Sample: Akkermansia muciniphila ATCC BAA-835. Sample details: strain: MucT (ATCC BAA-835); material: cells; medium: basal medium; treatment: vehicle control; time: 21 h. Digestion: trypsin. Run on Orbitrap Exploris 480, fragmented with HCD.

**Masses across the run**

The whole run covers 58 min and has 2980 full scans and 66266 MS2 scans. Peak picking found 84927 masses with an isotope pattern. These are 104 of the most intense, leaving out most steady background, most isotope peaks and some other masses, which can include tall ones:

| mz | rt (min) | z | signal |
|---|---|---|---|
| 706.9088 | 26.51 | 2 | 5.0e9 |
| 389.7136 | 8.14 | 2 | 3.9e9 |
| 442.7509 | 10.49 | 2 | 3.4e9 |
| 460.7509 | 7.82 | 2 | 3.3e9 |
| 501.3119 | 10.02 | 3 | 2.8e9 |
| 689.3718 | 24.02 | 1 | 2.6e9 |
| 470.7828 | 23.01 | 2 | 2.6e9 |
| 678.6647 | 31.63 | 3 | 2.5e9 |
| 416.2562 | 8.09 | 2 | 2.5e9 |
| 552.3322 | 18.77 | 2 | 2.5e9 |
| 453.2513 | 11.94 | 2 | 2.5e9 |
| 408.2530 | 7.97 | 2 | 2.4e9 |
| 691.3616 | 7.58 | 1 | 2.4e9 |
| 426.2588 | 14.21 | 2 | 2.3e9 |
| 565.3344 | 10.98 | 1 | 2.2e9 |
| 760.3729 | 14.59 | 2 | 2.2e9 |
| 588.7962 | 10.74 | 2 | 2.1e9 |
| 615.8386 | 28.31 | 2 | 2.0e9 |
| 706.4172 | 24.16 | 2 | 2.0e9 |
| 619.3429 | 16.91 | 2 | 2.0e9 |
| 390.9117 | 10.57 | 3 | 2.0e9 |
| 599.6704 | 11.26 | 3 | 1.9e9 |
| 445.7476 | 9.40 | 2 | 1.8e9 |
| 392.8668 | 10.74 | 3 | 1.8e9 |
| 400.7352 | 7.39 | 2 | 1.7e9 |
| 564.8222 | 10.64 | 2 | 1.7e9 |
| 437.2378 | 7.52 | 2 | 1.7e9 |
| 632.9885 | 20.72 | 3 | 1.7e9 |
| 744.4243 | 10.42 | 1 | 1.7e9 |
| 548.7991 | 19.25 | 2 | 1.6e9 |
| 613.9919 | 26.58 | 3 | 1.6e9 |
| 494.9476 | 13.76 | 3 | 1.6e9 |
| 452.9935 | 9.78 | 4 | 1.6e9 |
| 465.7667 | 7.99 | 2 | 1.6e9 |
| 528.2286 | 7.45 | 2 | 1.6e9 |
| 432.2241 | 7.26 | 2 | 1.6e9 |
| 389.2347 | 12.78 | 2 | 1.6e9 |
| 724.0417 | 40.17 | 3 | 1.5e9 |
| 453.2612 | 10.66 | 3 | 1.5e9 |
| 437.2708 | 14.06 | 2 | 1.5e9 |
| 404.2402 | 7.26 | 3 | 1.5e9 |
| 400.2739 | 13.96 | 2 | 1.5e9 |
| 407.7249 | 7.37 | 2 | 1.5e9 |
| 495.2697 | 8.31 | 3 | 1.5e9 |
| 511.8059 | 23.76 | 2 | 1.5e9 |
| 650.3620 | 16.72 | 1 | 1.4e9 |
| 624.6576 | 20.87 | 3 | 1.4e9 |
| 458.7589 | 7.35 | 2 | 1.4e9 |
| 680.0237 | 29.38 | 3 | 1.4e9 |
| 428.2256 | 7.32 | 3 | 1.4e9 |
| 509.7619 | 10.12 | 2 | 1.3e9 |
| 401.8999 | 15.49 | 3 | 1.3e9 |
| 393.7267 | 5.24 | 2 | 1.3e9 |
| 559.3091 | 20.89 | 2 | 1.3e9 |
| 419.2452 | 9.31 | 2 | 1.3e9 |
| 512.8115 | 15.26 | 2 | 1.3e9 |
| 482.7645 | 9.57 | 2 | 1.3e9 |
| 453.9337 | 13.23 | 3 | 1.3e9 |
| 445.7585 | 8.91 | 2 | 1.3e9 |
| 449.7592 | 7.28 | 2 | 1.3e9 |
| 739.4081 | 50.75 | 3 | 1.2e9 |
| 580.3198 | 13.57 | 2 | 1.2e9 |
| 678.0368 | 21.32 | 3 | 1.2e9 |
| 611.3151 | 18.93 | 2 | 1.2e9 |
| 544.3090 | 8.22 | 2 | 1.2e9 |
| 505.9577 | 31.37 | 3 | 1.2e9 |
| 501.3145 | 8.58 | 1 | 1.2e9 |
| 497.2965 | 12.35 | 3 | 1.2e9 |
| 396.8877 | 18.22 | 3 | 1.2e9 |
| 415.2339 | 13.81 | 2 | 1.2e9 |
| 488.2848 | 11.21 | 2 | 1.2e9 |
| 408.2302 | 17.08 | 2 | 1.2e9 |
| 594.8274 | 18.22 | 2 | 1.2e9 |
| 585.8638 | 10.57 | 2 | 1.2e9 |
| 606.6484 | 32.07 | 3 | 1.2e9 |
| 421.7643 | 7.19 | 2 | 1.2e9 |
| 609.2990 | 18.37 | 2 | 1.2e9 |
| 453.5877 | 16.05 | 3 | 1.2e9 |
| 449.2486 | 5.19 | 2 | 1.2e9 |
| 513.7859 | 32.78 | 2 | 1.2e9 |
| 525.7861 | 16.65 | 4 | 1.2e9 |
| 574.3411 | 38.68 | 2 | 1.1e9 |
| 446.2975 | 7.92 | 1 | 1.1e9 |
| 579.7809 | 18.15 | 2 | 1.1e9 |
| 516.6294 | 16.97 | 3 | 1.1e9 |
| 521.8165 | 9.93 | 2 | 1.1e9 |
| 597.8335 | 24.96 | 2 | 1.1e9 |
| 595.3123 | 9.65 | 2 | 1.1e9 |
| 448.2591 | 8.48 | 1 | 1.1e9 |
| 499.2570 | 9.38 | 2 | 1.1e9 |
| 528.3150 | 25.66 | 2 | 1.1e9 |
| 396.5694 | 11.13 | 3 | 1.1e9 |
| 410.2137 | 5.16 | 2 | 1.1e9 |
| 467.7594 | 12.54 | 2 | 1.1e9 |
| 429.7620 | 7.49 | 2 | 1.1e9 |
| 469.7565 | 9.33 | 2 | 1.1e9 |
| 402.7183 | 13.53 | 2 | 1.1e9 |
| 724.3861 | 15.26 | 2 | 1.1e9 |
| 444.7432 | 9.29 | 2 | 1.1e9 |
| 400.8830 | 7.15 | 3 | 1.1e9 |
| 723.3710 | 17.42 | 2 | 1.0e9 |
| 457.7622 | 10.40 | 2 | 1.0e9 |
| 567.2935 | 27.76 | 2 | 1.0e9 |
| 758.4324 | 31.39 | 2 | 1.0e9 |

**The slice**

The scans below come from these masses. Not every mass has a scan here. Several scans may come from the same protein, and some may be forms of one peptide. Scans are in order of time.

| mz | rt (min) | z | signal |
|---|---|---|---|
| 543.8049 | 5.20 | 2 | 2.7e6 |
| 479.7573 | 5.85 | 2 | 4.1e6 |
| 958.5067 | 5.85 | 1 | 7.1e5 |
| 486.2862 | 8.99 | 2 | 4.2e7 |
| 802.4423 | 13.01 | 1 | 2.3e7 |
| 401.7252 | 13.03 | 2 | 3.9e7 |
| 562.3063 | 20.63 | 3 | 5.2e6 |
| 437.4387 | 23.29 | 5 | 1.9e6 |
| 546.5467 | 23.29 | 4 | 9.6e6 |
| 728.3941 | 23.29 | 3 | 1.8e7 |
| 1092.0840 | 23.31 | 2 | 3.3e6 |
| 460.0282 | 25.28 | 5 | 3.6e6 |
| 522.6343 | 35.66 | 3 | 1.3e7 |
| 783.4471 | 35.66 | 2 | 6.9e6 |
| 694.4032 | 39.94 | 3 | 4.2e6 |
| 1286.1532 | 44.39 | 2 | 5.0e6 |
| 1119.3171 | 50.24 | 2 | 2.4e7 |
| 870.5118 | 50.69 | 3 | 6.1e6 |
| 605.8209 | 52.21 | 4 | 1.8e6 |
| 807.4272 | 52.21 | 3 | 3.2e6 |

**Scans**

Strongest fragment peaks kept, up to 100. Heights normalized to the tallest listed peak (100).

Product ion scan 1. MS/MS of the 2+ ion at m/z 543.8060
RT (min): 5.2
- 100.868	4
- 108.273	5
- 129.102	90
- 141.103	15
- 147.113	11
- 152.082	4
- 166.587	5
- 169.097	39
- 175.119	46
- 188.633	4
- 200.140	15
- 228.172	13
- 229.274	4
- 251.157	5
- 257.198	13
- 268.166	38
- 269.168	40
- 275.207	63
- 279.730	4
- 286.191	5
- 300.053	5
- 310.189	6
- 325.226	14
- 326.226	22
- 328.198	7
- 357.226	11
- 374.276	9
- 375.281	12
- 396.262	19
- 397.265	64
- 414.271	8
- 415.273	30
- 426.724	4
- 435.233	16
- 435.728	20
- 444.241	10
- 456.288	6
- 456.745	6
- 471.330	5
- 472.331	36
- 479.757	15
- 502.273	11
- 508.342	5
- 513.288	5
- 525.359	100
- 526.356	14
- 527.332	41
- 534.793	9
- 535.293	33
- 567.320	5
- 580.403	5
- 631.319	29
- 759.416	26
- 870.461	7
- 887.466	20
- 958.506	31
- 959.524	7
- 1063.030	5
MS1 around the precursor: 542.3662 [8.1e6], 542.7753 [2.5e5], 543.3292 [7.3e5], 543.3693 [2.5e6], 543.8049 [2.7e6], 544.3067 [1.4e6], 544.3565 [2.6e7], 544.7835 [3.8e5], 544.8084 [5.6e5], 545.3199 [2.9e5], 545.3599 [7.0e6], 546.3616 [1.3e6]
Labelled peaks: 175.12 = y1 +R | 502.27 = y4 +QQA | 631.32 = y5 +E | 759.42 = y6 +K | 887.47 = y7 +Q | 444.24 = y7++ | 958.51 = y8 +A | 479.76 = y8++ | 200.14 = b2 +KA | 328.20 = b3 +Q | 456.29 = b4 +K | 456.75 = b8++ | 435.23 = y7-H2O++ | 435.73 = y7-NH3++ | 310.19 = b3-H2O | 567.32 = b5-H2O | 534.79 = precursor-H2O++ | 535.29 = precursor-NH3++
Putative IDs: {"KAQKEQQAR": 0.99}

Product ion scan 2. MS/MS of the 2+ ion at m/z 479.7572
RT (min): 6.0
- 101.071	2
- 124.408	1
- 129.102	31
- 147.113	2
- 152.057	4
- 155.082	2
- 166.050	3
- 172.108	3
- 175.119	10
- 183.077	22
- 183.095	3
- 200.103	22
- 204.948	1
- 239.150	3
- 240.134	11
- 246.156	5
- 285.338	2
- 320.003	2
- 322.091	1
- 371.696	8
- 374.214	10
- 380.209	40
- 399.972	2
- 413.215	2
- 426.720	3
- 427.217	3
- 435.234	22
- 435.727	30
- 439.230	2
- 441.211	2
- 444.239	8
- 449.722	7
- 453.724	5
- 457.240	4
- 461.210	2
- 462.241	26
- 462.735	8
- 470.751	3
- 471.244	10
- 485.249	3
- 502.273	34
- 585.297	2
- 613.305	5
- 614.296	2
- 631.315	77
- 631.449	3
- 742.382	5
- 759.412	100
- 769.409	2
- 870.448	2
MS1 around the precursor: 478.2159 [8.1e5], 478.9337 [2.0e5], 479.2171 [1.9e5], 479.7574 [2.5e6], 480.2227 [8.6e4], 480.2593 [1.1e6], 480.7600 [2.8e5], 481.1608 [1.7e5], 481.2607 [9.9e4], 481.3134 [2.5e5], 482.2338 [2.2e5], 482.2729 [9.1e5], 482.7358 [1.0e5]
Relative to scan 1, this peptide measures about 128.10 Da lighter. Shared peaks include that scan's y1, y4, y5, y6 and y7++. Shifted by that mass: that scan's b3 to 200.10 (b2 here).
Labelled peaks: 175.12 = y1 +R | 246.16 = y2 +A | 374.21 = y3 +Q | 502.27 = y4 +Q | 631.32 = y5 +E | 759.41 = y6 +K | 380.21 = y6++ | 444.24 = y7++ +Q | 200.10 = b2 +AQ | 457.24 = b4 +KE | 585.30 = b5 +Q | 485.25 = y4-NH3 | 613.31 = y5-H2O | 742.38 = y6-NH3 | 371.70 = y6-NH3++ | 870.45 = y7-NH3 | 435.23 = y7-H2O++ | 435.73 = y7-NH3++ | 183.08 = b2-NH3 | 439.23 = b4-H2O | 172.11 = a2 | 470.75 = precursor-H2O++ | 471.24 = precursor-NH3++ | 101.07 = immonium Q
Putative IDs: {"AQKEQQAR": 0.99}

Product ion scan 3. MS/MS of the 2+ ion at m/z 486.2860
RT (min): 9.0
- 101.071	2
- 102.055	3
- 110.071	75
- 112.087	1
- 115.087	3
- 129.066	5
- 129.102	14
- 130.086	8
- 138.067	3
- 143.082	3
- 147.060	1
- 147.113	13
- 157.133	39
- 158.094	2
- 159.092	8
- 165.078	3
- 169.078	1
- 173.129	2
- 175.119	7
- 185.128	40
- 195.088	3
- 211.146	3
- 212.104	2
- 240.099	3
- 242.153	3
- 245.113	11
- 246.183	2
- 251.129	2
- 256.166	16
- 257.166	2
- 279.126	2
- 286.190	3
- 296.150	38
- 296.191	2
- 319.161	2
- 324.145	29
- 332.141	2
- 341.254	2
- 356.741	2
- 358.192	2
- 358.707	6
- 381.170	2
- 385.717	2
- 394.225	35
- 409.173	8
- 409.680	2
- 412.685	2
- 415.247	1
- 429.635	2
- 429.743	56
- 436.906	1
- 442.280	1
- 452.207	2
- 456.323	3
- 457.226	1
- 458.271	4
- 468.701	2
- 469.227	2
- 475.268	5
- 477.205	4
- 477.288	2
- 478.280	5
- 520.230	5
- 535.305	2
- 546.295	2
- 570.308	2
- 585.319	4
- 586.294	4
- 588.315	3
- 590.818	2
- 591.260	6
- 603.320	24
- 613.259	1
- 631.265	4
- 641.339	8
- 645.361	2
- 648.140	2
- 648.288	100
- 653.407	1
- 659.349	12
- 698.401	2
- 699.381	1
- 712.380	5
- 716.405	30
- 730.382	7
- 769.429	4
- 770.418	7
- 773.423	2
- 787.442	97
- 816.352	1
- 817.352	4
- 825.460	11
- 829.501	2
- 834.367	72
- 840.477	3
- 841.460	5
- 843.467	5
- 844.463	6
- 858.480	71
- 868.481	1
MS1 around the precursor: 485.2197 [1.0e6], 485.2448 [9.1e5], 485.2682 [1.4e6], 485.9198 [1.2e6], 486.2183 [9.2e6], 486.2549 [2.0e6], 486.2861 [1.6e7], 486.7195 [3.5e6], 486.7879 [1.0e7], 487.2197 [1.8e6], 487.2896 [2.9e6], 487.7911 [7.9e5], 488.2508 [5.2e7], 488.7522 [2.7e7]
Labelled peaks: 147.11 = y1 +K | 319.16 = y3 +GD | 603.32 = y5 +QR | 716.41 = y6 +L | 358.71 = y6++ | 787.44 = y7 +A | 394.23 = y7++ | 858.48 = y8 +A | 429.74 = y8++ | 185.13 = b2 +IA | 256.17 = b3 +A | 653.41 = b6 +LQR | 825.46 = b8 +GD | 129.10 = y1-H2O | 130.09 = y1-NH3 | 245.11 = y2-NH3 | 586.29 = y5-NH3 | 698.40 = y6-H2O | 699.38 = y6-NH3 | 769.43 = y7-H2O | 770.42 = y7-NH3 | 840.48 = y8-H2O | 841.46 = y8-NH3 | 157.13 = a2 | 115.09 = internal-AA-CO | 143.08 = internal-AA | 101.07 = immonium Q | 112.09 = immonium R-NH3
Putative IDs: {"IAALQRGDK": 0.99}

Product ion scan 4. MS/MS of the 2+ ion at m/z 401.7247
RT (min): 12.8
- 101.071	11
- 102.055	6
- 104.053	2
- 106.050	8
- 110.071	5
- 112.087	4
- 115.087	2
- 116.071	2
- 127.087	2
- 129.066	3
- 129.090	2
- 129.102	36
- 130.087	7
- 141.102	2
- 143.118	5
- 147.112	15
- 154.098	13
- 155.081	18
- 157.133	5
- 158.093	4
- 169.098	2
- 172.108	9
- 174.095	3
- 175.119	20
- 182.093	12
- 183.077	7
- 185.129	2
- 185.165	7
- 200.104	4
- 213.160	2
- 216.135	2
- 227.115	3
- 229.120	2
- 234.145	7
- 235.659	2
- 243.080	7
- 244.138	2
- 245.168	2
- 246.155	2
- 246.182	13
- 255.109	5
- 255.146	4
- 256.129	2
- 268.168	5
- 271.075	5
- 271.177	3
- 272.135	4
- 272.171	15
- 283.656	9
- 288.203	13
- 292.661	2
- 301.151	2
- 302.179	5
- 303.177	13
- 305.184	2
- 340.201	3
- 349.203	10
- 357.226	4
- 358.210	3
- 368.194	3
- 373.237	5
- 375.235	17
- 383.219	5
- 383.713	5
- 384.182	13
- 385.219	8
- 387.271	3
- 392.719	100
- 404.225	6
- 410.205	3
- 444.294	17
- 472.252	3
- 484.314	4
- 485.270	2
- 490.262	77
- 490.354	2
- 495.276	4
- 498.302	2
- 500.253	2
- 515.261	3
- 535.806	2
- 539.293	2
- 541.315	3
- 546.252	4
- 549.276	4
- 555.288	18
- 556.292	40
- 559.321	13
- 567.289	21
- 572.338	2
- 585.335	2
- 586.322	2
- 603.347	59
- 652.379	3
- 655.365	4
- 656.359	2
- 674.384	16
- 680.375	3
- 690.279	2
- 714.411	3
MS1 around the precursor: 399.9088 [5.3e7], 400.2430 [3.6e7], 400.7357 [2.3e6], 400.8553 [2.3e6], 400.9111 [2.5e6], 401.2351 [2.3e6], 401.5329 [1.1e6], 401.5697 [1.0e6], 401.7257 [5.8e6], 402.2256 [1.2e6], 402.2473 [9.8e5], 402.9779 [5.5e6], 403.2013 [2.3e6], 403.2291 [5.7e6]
Labelled peaks: 106.05 = y1 +S | 375.24 = y3 +RL | 490.26 = y4 +D | 603.35 = y5 +I | 302.18 = y5++ | 674.38 = y6 +A | 200.10 = b2 +QA | 292.66 = b5++ +IDR | 349.20 = b6++ +L | 357.23 = y3-H2O | 358.21 = y3-NH3 | 472.25 = y4-H2O | 585.34 = y5-H2O | 586.32 = y5-NH3 | 182.09 = b2-H2O | 183.08 = b2-NH3 | 410.21 = b4-H2O | 567.29 = b5-NH3 | 283.66 = b5-H2O++ | 680.38 = b6-NH3 | 340.20 = b6-H2O++ | 101.07 = a1 | 172.11 = a2 | 392.72 = precursor-H2O++ | 157.13 = internal-AI-CO | 185.13 = internal-AI | 229.12 = internal-ID | 244.14 = internal-DR-CO | 272.14 = internal-DR | 385.22 = internal-IDR | 498.30 = internal-IDRL | 112.09 = immonium R-NH3
Putative IDs: {"QAIDRLS": 0.99}
Apparently also in the isolation window: VLKGSSADGVLR, 3+, precursor 401.24. Ions: 175.12 = y1 | 213.16 = b2 | 288.20 = y2 | 387.27 = y3 | 444.29 = y4 | 559.32 = y5 | 572.34 = b6

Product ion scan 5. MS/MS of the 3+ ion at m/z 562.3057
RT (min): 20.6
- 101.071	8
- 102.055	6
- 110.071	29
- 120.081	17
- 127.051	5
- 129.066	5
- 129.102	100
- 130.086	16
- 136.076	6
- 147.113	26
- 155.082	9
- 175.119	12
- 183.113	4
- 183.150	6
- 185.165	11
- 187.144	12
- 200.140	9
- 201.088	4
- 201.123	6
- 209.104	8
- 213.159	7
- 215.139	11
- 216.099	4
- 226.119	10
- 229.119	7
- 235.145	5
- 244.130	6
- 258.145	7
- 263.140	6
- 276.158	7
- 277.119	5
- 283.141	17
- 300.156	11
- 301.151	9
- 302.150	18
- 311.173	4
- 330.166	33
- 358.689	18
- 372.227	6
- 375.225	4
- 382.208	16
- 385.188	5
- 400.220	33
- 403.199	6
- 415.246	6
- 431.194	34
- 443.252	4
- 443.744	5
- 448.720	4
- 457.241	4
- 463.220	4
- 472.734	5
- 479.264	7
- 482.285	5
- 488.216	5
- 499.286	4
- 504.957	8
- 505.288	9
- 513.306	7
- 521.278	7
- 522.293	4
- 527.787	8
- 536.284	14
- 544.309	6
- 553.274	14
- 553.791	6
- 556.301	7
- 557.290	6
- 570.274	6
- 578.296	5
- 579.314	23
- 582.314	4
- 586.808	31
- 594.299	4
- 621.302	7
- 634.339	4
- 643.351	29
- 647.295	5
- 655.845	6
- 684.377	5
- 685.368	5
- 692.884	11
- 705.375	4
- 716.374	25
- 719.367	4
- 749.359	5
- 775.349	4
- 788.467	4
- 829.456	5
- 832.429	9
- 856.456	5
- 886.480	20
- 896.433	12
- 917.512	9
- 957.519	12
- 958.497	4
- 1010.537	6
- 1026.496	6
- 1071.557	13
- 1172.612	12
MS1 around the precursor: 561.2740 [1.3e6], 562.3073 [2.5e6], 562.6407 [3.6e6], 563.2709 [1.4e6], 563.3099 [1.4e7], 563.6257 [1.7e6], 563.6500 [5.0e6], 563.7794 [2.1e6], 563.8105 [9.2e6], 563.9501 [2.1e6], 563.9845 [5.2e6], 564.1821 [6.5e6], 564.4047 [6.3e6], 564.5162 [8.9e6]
Labelled peaks: 147.11 = y1 +K | 276.16 = y2 +E | 375.23 = y3 +V | 522.29 = y4 +F | 579.31 = y5 +G | 716.37 = y6 +H | 358.69 = y6++ | 829.46 = y7 +L | 886.48 = y8 +G | 443.74 = y8++ | 957.52 = y9 +A | 479.26 = y9++ | 1071.56 = y10 +N | 536.28 = y10++ | 1172.61 = y11 +T | 586.81 = y11++ | 643.35 = y12++ +I | 692.88 = y13++ +V | 504.96 = y14+++ +K | 301.15 = b3 +GDK | 400.22 = b4 +V | 513.31 = b5 +I | 856.46 = b9 | 582.31 = b12++ +LHG | 655.85 = b13++ +F | 705.38 = b14++ +V | 129.10 = y1-H2O | 130.09 = y1-NH3 | 258.15 = y2-H2O | 578.30 = y11-NH3++ | 634.34 = y12-H2O++ | 684.38 = y13-NH3++ | 283.14 = b3-H2O | 382.21 = b4-H2O | 372.23 = a4 | 556.30 = precursor-H2O+++ | 101.07 = internal-AG-CO | 129.07 = internal-AG | 185.17 = internal-VI-CO | 187.14 = internal-IT-CO | 201.12 = internal-VE-CO | 213.16 = internal-VI | 215.14 = internal-IT | 216.10 = internal-TN | 229.12 = internal-VE | 244.13 = internal-DK | 102.06 = immonium E | 110.07 = immonium H | 120.08 = immonium F | 505.29 = y14+++ iso1
Putative IDs: {"GDKVITNAGLHGFVEK": 0.99}

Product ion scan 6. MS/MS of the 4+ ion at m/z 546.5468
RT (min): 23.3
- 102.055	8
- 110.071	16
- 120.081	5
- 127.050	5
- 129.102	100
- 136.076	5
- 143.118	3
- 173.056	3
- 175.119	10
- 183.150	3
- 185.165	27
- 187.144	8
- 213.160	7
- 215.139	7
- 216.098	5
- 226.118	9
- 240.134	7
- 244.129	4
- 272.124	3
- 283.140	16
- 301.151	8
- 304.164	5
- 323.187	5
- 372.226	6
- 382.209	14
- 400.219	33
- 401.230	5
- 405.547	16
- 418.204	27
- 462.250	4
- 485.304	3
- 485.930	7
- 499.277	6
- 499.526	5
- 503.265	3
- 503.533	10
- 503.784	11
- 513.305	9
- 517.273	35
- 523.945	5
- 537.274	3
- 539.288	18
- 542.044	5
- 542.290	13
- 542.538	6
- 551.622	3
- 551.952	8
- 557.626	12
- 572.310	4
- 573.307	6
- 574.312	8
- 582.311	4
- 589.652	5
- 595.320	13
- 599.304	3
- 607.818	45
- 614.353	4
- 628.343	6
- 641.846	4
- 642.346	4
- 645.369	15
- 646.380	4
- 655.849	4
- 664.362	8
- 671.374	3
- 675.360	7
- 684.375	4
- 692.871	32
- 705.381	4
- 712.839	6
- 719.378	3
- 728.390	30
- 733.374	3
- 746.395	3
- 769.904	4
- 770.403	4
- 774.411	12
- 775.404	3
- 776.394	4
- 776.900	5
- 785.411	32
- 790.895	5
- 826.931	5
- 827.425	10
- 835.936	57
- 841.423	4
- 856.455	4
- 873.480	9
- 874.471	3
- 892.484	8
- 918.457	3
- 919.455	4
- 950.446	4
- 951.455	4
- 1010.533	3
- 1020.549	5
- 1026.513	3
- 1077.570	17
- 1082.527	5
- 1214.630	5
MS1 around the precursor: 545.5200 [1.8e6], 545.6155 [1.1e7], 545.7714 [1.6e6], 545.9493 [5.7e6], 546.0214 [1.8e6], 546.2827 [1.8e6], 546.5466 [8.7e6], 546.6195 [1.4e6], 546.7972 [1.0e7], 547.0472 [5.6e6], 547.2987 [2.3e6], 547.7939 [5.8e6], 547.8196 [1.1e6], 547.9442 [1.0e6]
Compared with scan 5, the neutral mass is about 498.26 Da heavier. The peaks in common include that scan's b3, b4, b5, b9, b12++, b13++ and b14++. Shifted by that mass: scan 5's y1 to 645.37 (y5 here), y2 to 774.41 (y6 here), y3 to 873.48 (y7 here), y4 to 1020.55 (y8 here), y5 to 1077.57 (y9 here).
Labelled peaks: 175.12 = y1 +R | 304.16 = y2 +E | 418.20 = y3 +N | 517.27 = y4 +V | 645.37 = y5 +K | 323.19 = y5++ | 774.41 = y6 +E | 873.48 = y7 +V | 1020.55 = y8 +F | 1077.57 = y9 +G | 539.29 = y9++ | 1214.63 = y10 +H | 607.82 = y10++ | 405.55 = y10+++ | 664.36 = y11++ +L | 692.87 = y12++ +G | 462.25 = y12+++ | 485.93 = y13+++ +A | 785.41 = y14++ +N | 523.95 = y14+++ | 835.94 = y15++ +T | 557.63 = y15+++ | 892.48 = y16++ +I | 595.32 = y16+++ | 628.34 = y17+++ +V | 503.53 = y18++++ +K | 173.06 = b2 +GD | 301.15 = b3 +K | 400.22 = b4 +V | 513.31 = b5 +I | 614.35 = b6 +T | 728.39 = b7 +N | 856.46 = b9 +AG | 582.31 = b12++ +LHG | 655.85 = b13++ +F | 705.38 = b14++ +V | 769.90 = b15++ +E | 599.30 = y10-NH3++ | 719.38 = y13-H2O++ | 776.90 = y14-NH3++ | 826.93 = y15-H2O++ | 827.43 = y15-NH3++ | 283.14 = b3-H2O | 382.21 = b4-H2O | 573.31 = b12-H2O++ | 874.47 = b17-H2O++ | 372.23 = a4 | 542.04 = precursor-H2O++++ | 542.29 = precursor-NH3++++ | 185.17 = internal-VI-CO | 187.14 = internal-IT-CO | 213.16 = internal-VI | 215.14 = internal-IT | 216.10 = internal-TN | 244.13 = internal-DK | 102.06 = immonium E | 110.07 = immonium H | 120.08 = immonium F | 503.78 = y18++++ iso1 | 542.54 = precursor-NH3++++ iso1 | 770.40 = b15++ iso1
Putative IDs: {"GDKVITNAGLHGFVEKVNER": 0.99}

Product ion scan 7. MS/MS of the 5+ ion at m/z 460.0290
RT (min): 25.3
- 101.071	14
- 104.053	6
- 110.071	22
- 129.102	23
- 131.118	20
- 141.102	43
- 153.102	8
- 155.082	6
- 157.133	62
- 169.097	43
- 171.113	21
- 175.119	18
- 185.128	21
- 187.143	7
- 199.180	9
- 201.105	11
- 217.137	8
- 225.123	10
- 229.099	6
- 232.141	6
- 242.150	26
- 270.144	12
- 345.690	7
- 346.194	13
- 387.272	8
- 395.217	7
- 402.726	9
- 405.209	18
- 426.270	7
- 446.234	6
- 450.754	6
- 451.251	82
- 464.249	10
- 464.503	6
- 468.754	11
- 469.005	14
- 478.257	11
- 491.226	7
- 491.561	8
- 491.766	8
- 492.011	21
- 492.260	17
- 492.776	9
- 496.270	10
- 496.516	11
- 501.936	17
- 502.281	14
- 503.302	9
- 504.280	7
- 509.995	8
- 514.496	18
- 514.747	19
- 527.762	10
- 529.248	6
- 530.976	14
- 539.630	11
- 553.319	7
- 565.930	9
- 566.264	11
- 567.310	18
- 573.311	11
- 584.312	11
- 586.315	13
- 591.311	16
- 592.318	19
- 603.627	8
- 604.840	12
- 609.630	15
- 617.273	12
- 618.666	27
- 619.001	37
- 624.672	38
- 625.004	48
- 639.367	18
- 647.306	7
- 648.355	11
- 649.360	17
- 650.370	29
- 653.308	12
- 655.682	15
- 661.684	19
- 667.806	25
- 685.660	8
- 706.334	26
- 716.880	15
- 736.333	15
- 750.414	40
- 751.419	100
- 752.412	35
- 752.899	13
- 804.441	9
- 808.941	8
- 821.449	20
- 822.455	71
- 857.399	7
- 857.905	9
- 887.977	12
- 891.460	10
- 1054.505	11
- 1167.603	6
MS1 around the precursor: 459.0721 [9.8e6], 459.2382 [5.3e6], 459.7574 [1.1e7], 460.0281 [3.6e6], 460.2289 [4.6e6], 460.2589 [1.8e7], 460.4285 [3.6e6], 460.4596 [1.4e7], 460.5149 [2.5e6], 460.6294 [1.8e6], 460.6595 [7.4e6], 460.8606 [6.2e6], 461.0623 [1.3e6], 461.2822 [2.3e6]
Labelled peaks: 175.12 = y1 +R | 667.81 = y12++ | 736.33 = y13++ +H | 491.23 = y13+++ | 857.40 = y15++ +EL | 609.63 = y16+++ +I | 653.31 = y17+++ +M | 685.66 = y18+++ +P | 171.11 = b2 +LG | 242.15 = b3 +A | 1054.51 = y19-H2O++ | 153.10 = b2-H2O | 104.05 = immonium M | 110.07 = immonium H | 491.56 = y13+++ iso1 | 857.91 = y15++ iso1
Putative IDs: {"LGAPMIELHTGCFANHSGRER": 0.90}
Apparently also in the isolation window: ALIQPGTLAHKLYGKDSVTER, 5+, precursor 460.26. Ions: 185.13 = b2 | 405.21 = y3 | 426.27 = b4 | 504.28 = y4 | 591.31 = y5 | 706.33 = y6 | 1167.60 = y10

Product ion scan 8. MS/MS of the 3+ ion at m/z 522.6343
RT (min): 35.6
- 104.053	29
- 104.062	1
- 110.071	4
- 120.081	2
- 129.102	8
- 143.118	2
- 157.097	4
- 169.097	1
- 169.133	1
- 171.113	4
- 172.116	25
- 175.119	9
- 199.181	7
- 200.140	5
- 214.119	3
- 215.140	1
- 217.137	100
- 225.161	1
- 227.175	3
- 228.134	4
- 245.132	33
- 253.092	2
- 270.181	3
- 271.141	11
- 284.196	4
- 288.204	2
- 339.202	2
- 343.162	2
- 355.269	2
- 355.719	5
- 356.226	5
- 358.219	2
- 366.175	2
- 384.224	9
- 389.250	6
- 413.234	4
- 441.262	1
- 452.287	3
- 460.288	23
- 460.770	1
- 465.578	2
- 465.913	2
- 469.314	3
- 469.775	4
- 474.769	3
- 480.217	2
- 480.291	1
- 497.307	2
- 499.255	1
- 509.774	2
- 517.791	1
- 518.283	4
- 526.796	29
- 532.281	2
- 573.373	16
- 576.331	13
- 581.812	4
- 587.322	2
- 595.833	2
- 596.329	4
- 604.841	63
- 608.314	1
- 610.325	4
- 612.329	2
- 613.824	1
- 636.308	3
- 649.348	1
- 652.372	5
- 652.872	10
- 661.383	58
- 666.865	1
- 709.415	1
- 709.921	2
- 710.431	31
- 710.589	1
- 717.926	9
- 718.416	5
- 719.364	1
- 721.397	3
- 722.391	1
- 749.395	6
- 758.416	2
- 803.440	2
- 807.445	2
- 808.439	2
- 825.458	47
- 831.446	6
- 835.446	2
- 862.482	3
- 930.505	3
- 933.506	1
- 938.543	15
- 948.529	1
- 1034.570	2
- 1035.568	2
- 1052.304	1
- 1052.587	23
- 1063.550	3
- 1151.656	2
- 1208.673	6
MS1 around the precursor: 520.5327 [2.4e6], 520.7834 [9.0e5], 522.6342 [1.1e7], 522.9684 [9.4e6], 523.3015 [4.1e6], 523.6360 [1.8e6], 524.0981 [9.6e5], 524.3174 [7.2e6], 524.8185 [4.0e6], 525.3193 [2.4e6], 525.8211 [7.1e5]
Labelled peaks: 175.12 = y1 +R | 288.20 = y2 +L | 389.25 = y3 +T | 460.29 = y4 +A | 573.37 = y5 +I | 710.43 = y6 +H | 355.72 = y6++ | 825.46 = y7 +D | 413.23 = y7++ | 938.54 = y8 +I | 469.78 = y8++ | 1052.59 = y9 +N | 526.80 = y9++ | 1151.66 = y10 +V | 576.33 = y10++ | 1208.67 = y11 +G | 604.84 = y11++ | 661.38 = y12++ +L | 717.93 = y13++ +L | 245.13 = b2 +ML | 358.22 = b3 +L | 807.45 = y7-H2O | 808.44 = y7-NH3 | 460.77 = y8-H2O++ | 1034.57 = y9-H2O | 1035.57 = y9-NH3 | 517.79 = y9-H2O++ | 518.28 = y9-NH3++ | 595.83 = y11-H2O++ | 596.33 = y11-NH3++ | 652.37 = y12-H2O++ | 652.87 = y12-NH3++ | 709.42 = y13-NH3++ | 217.14 = a2 | 129.10 = internal-GV-CO | 143.12 = internal-LG-CO | 157.10 = internal-GV | 171.11 = internal-LG | 199.18 = internal-LL-CO | 200.14 = internal-NI-CO | 214.12 = internal-VN | 215.14 = internal-TL | 227.18 = internal-LL | 228.13 = internal-NI | 253.09 = internal-DH | 270.18 = internal-LGV | 271.14 = internal-GVN | 284.20 = internal-LLG | 343.16 = internal-NID | 366.18 = internal-IDH | 384.22 = internal-LGVN | 480.22 = internal-NIDH | 104.05 = immonium M | 110.07 = immonium H | 709.92 = y13-NH3++ iso1
Putative IDs: {"MLLGVNIDHIATLR": 0.99}

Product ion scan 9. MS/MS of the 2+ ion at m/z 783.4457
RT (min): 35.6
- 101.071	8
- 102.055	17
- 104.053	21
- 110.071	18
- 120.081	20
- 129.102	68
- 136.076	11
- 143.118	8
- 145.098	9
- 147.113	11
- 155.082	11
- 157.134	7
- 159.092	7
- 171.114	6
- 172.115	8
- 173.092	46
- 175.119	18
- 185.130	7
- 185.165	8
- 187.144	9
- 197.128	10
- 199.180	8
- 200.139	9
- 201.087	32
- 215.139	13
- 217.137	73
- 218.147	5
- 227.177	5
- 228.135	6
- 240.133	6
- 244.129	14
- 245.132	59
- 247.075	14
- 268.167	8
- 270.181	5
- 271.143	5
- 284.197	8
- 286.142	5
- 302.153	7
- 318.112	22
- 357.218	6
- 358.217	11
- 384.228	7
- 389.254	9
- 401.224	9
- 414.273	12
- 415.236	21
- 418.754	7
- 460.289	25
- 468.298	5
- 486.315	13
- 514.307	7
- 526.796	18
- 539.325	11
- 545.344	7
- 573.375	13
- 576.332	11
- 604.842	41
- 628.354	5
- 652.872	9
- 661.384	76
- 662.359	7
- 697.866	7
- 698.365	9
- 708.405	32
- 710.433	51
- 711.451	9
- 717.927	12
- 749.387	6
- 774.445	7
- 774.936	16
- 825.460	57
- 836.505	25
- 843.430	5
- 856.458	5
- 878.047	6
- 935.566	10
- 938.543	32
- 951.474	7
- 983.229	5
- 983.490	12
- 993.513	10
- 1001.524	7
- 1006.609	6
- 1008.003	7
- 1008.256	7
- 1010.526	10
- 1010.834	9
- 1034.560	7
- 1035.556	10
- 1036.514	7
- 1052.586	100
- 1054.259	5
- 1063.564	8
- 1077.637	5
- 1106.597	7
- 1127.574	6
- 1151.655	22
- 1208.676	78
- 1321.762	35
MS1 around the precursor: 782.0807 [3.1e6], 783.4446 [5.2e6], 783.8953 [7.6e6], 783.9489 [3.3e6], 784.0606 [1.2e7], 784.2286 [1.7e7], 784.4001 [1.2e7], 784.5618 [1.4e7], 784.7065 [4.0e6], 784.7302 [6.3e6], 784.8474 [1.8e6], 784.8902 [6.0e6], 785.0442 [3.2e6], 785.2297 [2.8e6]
The same neutral mass as scan 8, in a different charge state and at about the same time. Shared peaks include that scan's y9, y9++, y10, y10++, y11, y11++, y12++ and y13++.
Labelled peaks: 175.12 = y1 +R | 389.25 = y3 +TL | 460.29 = y4 +A | 573.38 = y5 +I | 710.43 = y6 +H | 825.46 = y7 +D | 938.54 = y8 +I | 1052.59 = y9 +N | 526.80 = y9++ | 1151.66 = y10 +V | 576.33 = y10++ | 1208.68 = y11 +G | 604.84 = y11++ | 1321.76 = y12 +L | 661.38 = y12++ | 717.93 = y13++ +L | 245.13 = b2 +ML | 358.22 = b3 +L | 415.24 = b4 +G | 514.31 = b5 +V | 628.35 = b6 +N | 856.46 = b8 +ID | 993.51 = b9 +H | 1106.60 = b10 +I | 1035.56 = y9-NH3 | 652.87 = y12-NH3++ | 217.14 = a2 | 486.32 = a5 | 774.45 = precursor-H2O++ | 774.94 = precursor-NH3++ | 143.12 = internal-LG-CO | 145.10 = internal-AT-CO | 155.08 = internal-AT-H2O | 157.13 = internal-IA-CO | 171.11 = internal-LG | 173.09 = internal-AT | 185.13 = internal-IA | 187.14 = internal-TL-CO | 197.13 = internal-TL-H2O | 199.18 = internal-LL-CO | 200.14 = internal-NI-CO | 215.14 = internal-TL | 227.18 = internal-LL | 228.14 = internal-NI | 270.18 = internal-LGV | 271.14 = internal-GVN | 284.20 = internal-LLG | 384.23 = internal-LGVN | 104.05 = immonium M | 110.07 = immonium H
Putative IDs: {"MLLGVNIDHIATLR": 0.99}

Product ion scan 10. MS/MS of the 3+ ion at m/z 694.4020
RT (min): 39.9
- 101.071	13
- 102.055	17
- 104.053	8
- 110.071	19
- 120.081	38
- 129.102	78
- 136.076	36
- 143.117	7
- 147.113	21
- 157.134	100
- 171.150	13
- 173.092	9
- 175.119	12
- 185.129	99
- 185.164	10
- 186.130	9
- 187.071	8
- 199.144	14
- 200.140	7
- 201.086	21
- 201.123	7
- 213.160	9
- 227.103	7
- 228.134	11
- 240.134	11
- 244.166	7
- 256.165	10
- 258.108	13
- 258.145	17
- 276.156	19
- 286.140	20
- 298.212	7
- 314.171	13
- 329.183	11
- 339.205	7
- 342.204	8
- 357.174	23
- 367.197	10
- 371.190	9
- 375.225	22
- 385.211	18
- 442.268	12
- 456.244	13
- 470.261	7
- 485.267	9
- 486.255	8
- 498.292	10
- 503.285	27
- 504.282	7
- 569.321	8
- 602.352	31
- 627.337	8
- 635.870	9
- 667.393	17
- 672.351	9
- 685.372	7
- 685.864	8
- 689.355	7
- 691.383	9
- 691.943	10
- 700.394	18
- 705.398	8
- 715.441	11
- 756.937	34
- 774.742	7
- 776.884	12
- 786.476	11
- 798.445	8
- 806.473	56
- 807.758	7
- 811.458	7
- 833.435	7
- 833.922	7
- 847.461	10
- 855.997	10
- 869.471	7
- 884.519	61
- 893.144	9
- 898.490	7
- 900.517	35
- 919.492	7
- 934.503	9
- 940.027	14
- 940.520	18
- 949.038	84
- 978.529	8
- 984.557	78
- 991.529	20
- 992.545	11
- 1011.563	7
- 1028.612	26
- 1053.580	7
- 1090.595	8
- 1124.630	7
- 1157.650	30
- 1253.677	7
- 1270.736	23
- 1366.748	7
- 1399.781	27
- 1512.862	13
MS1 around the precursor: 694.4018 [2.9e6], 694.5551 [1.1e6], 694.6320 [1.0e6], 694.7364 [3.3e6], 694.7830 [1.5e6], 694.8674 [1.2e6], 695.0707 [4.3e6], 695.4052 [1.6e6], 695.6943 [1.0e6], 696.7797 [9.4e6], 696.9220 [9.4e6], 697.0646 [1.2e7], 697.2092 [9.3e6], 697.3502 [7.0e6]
Labelled peaks: 147.11 = y1 +K | 276.16 = y2 +E | 375.23 = y3 +V | 503.29 = y4 +Q | 602.35 = y5 +V | 715.44 = y6 +I | 786.48 = y7 +A | 900.52 = y8 +N | 1028.61 = y9 +K | 1157.65 = y10 +E | 1270.74 = y11 +L | 635.87 = y11++ | 1399.78 = y12 +E | 700.39 = y12++ | 1512.86 = y13 +I | 756.94 = y13++ | 806.47 = y14++ +V | 856.00 = y15++ +V | 884.52 = y16++ +G | 949.04 = y17++ +E | 984.56 = y18++ +A | 185.13 = b2 +IA | 314.17 = b3 +E | 371.19 = b4 +G | 470.26 = b5 +V | 811.46 = b8 +VIE | 1053.58 = b10 +LE | 1366.75 = b13 +KNA | 129.10 = y1-H2O | 258.15 = y2-H2O | 485.27 = y4-H2O | 486.26 = y4-NH3 | 691.38 = y12-H2O++ | 940.03 = y17-H2O++ | 940.52 = y17-NH3++ | 157.13 = a2 | 442.27 = a5 | 171.15 = internal-VV-CO | 173.09 = internal-AE-CO | 185.16 = internal-VI-CO | 187.07 = internal-EG | 199.14 = internal-VV | 200.14 = internal-VQ-CO | 201.09 = internal-AE | 213.16 = internal-VI | 228.13 = internal-VQ | 256.17 = internal-GVV | 258.11 = internal-AEG | 286.14 = internal-EGV | 342.20 = internal-VIE | 385.21 = internal-EGVV | 456.24 = internal-VQVE | 101.07 = immonium Q | 102.06 = immonium E | 186.13 = b2 iso1
Putative IDs: {"IAEGVVIELEKNAIVQVEK": 0.99}

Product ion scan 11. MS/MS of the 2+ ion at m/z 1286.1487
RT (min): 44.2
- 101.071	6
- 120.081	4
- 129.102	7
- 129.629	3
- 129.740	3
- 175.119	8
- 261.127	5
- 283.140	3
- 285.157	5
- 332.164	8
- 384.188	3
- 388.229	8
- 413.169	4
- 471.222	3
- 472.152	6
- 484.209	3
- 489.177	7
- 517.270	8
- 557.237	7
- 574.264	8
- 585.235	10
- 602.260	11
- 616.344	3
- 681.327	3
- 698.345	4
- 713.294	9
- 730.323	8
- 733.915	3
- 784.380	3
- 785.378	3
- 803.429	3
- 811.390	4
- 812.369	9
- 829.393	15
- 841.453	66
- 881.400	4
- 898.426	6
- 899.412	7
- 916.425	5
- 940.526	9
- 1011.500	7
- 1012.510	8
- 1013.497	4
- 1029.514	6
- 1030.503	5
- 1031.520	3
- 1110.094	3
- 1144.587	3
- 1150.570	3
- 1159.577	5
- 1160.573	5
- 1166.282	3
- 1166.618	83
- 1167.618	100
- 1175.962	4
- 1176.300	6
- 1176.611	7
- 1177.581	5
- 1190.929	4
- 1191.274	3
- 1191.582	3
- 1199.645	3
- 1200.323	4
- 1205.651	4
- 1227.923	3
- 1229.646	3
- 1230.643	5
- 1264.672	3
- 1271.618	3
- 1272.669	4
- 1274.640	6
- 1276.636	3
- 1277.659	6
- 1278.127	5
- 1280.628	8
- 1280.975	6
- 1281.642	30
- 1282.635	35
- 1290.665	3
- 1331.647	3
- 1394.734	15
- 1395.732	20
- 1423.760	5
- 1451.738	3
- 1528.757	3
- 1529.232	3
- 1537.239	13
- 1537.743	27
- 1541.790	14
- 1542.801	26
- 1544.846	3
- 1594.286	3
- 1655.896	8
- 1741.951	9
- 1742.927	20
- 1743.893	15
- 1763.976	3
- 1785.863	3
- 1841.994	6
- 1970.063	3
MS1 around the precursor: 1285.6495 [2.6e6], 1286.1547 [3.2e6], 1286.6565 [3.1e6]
Labelled peaks: no ion series assigned
Putative IDs: unidentified

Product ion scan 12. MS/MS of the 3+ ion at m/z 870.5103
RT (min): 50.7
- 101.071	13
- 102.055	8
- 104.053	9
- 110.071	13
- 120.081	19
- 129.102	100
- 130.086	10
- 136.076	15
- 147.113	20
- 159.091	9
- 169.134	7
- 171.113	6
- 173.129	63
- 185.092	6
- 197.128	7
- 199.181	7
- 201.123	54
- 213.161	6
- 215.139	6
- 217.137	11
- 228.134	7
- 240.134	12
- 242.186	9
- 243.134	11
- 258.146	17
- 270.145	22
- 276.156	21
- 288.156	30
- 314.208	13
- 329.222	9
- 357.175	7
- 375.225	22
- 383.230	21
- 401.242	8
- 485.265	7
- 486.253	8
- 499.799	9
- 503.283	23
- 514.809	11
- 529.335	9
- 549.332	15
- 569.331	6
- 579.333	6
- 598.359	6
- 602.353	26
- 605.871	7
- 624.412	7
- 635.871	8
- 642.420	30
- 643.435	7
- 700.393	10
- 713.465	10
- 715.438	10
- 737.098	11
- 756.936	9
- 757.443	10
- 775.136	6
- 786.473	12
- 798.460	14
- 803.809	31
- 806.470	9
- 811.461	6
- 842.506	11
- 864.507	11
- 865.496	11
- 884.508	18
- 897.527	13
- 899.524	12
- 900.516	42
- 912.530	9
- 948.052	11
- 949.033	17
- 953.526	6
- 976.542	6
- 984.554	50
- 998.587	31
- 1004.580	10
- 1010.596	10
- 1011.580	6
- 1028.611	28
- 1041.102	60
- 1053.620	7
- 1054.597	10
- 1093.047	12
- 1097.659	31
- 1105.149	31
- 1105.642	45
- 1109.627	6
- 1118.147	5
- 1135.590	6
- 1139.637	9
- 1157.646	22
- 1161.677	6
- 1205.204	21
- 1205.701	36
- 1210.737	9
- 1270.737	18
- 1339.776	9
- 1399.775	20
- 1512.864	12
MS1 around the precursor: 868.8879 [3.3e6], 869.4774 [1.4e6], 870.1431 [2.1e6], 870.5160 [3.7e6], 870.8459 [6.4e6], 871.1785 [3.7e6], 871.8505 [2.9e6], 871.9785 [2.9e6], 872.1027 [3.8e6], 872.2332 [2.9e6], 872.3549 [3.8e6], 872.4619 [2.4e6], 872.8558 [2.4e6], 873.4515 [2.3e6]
Relative to scan 10, this peptide measures about 528.32 Da heavier. Shared peaks include that scan's y12, y12++, y13, y13++, y14++, y16++, y17++ and y18++. Shifted by that mass: scan 10's b2 to 713.47 (b7 here), b3 to 842.51 (b8 here), b4 to 899.52 (b9 here), b5 to 998.59 (b10 here), b8 to 1339.78 (b13 here).
Labelled peaks: 147.11 = y1 +K | 276.16 = y2 +E | 375.23 = y3 +V | 503.28 = y4 +Q | 602.35 = y5 +V | 715.44 = y6 +I | 786.47 = y7 +A | 900.52 = y8 +N | 1028.61 = y9 +K | 514.81 = y9++ | 1157.65 = y10 +E | 579.33 = y10++ | 1270.74 = y11 +L | 635.87 = y11++ | 1399.78 = y12 +E | 700.39 = y12++ | 1512.86 = y13 +I | 756.94 = y13++ | 806.47 = y14++ +V | 884.51 = y16++ +GV | 949.03 = y17++ +E | 984.55 = y18++ +A | 1041.10 = y19++ +I | 1105.15 = y20++ +K | 1161.68 = y21++ +L | 1205.20 = y22++ +S | 803.81 = y22+++ | 201.12 = b2 +TV | 288.16 = b3 +S | 401.24 = b4 +L | 529.34 = b5 +K | 642.42 = b6 +I | 713.47 = b7 +A | 842.51 = b8 +E | 899.52 = b9 +G | 998.59 = b10 +V | 499.80 = b10++ | 1097.66 = b11 +V | 549.33 = b11++ | 1210.74 = b12 +I | 605.87 = b12++ | 1339.78 = b13 +E | 912.53 = b17++ | 948.05 = b18++ +A | 1004.58 = b19++ +I | 1118.15 = b21++ +VQ | 129.10 = y1-H2O | 130.09 = y1-NH3 | 258.15 = y2-H2O | 485.27 = y4-H2O | 486.25 = y4-NH3 | 1010.60 = y9-H2O | 1011.58 = y9-NH3 | 1139.64 = y10-H2O | 270.15 = b3-H2O | 383.23 = b4-H2O | 624.41 = b6-H2O | 1109.63 = b21-NH3++ | 173.13 = a2 | 864.51 = precursor-H2O+++ | 213.16 = internal-VI | 215.14 = internal-IE-CO | 228.13 = internal-VQ | 242.19 = internal-LK | 243.13 = internal-IE | 329.22 = internal-SLK | 357.18 = internal-QVE | 101.07 = immonium Q | 102.06 = immonium E | 757.44 = y13++ iso1 | 1105.64 = y20++ iso1 | 1205.70 = y22++ iso1
Putative IDs: {"TVSLKIAEGVVIELEKNAIVQVEK": 0.99}

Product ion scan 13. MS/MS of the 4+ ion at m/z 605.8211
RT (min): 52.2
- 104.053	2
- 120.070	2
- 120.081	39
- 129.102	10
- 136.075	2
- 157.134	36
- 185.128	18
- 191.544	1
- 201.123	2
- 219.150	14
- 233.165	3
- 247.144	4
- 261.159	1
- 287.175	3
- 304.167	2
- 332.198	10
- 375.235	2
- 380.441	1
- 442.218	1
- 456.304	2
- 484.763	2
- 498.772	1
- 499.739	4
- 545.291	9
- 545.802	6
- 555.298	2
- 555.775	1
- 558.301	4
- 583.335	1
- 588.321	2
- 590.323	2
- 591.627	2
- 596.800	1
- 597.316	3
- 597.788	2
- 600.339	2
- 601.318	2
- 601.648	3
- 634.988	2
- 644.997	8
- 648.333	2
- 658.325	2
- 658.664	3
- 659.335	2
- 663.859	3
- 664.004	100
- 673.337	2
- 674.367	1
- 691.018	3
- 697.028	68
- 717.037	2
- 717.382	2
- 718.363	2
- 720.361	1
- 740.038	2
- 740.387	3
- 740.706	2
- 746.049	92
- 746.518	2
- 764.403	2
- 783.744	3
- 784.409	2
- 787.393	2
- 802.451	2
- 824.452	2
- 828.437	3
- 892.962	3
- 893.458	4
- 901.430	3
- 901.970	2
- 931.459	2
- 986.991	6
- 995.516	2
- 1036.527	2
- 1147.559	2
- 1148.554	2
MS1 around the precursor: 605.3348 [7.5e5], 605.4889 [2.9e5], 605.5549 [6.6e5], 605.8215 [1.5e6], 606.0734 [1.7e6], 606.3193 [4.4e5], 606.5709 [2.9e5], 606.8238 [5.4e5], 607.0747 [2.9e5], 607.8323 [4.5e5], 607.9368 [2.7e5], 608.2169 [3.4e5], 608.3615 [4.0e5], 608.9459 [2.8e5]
Labelled peaks: 375.24 = y3 +RLS | 545.29 = y9++ | 558.30 = y14+++ | 601.32 = y15+++ +E | 645.00 = y16+++ +M | 664.00 = y17+++ +G | 697.03 = y18+++ +V | 746.05 = y19+++ +F | 783.74 = y20+++ +L | 185.13 = b2 +AL | 332.20 = b3 +F | 201.12 = y2-H2O | 764.40 = y13-NH3++ | 828.44 = y14-NH3++ | 892.96 = y15-NH3++ | 986.99 = y17-NH3++ | 1036.53 = y18-NH3++ | 157.13 = a2 | 219.15 = internal-FV-CO | 233.17 = internal-LF-CO | 247.14 = internal-FV | 261.16 = internal-LF | 304.17 = internal-FVG | 104.05 = immonium M | 120.08 = immonium F | 601.65 = y15+++ iso1 | 893.46 = y15-NH3++ iso1
Putative IDs: {"ALFVGMEQAVREMRQAIDRLS": 0.99}

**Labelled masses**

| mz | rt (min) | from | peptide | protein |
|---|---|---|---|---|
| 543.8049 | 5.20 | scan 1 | KAQKEQQAR | Sec translocon accessory complex subunit YajC (B2UMR1) |
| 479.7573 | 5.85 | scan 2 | AQKEQQAR | Sec translocon accessory complex subunit YajC (B2UMR1) |
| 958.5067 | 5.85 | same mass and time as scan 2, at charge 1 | AQKEQQAR | Sec translocon accessory complex subunit YajC (B2UMR1) |
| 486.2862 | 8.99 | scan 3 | IAALQRGDK | Sec translocon accessory complex subunit YajC (B2UMR1) |
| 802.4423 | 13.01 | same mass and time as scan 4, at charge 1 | QAIDRLS | pdxJ |
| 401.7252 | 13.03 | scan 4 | QAIDRLS | pdxJ |
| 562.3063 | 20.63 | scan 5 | GDKVITNAGLHGFVEK | Sec translocon accessory complex subunit YajC (B2UMR1) |
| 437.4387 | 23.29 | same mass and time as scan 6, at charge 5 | GDKVITNAGLHGFVEKVNER | Sec translocon accessory complex subunit YajC (B2UMR1) |
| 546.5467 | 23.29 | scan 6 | GDKVITNAGLHGFVEKVNER | Sec translocon accessory complex subunit YajC (B2UMR1) |
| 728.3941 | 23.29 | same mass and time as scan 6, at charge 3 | GDKVITNAGLHGFVEKVNER | Sec translocon accessory complex subunit YajC (B2UMR1) |
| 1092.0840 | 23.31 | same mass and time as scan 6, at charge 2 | GDKVITNAGLHGFVEKVNER | Sec translocon accessory complex subunit YajC (B2UMR1) |
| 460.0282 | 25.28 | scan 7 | LGAPMIELHTGCFANHSGRER | pdxJ |
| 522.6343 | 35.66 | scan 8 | MLLGVNIDHIATLR | pdxJ |
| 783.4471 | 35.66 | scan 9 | MLLGVNIDHIATLR | pdxJ |
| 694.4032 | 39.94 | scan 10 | IAEGVVIELEKNAIVQVEK | Sec translocon accessory complex subunit YajC (B2UMR1) |
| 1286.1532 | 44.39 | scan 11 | unknown | - |
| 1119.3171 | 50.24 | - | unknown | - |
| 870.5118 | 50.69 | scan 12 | TVSLKIAEGVVIELEKNAIVQVEK | Sec translocon accessory complex subunit YajC (B2UMR1) |
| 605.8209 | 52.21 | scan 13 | ALFVGMEQAVREMRQAIDRLS | pdxJ |
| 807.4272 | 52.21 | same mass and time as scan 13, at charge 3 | ALFVGMEQAVREMRQAIDRLS | pdxJ |

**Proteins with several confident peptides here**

- Scans 1, 2, 3, 5, 6, 10 and 12: 7 peptides of Sec translocon accessory complex subunit YajC (Amuc_0275, B2UMR1). These scans cover residues 52-110 of its 110 residues.
- Scans 4, 7, 8, 9 and 13: 4 peptides of Pyridoxine 5'-phosphate synthase (pdxJ, B2URE7). These scans cover residues 1-14, 151-171 and 226-246 of its 246 residues.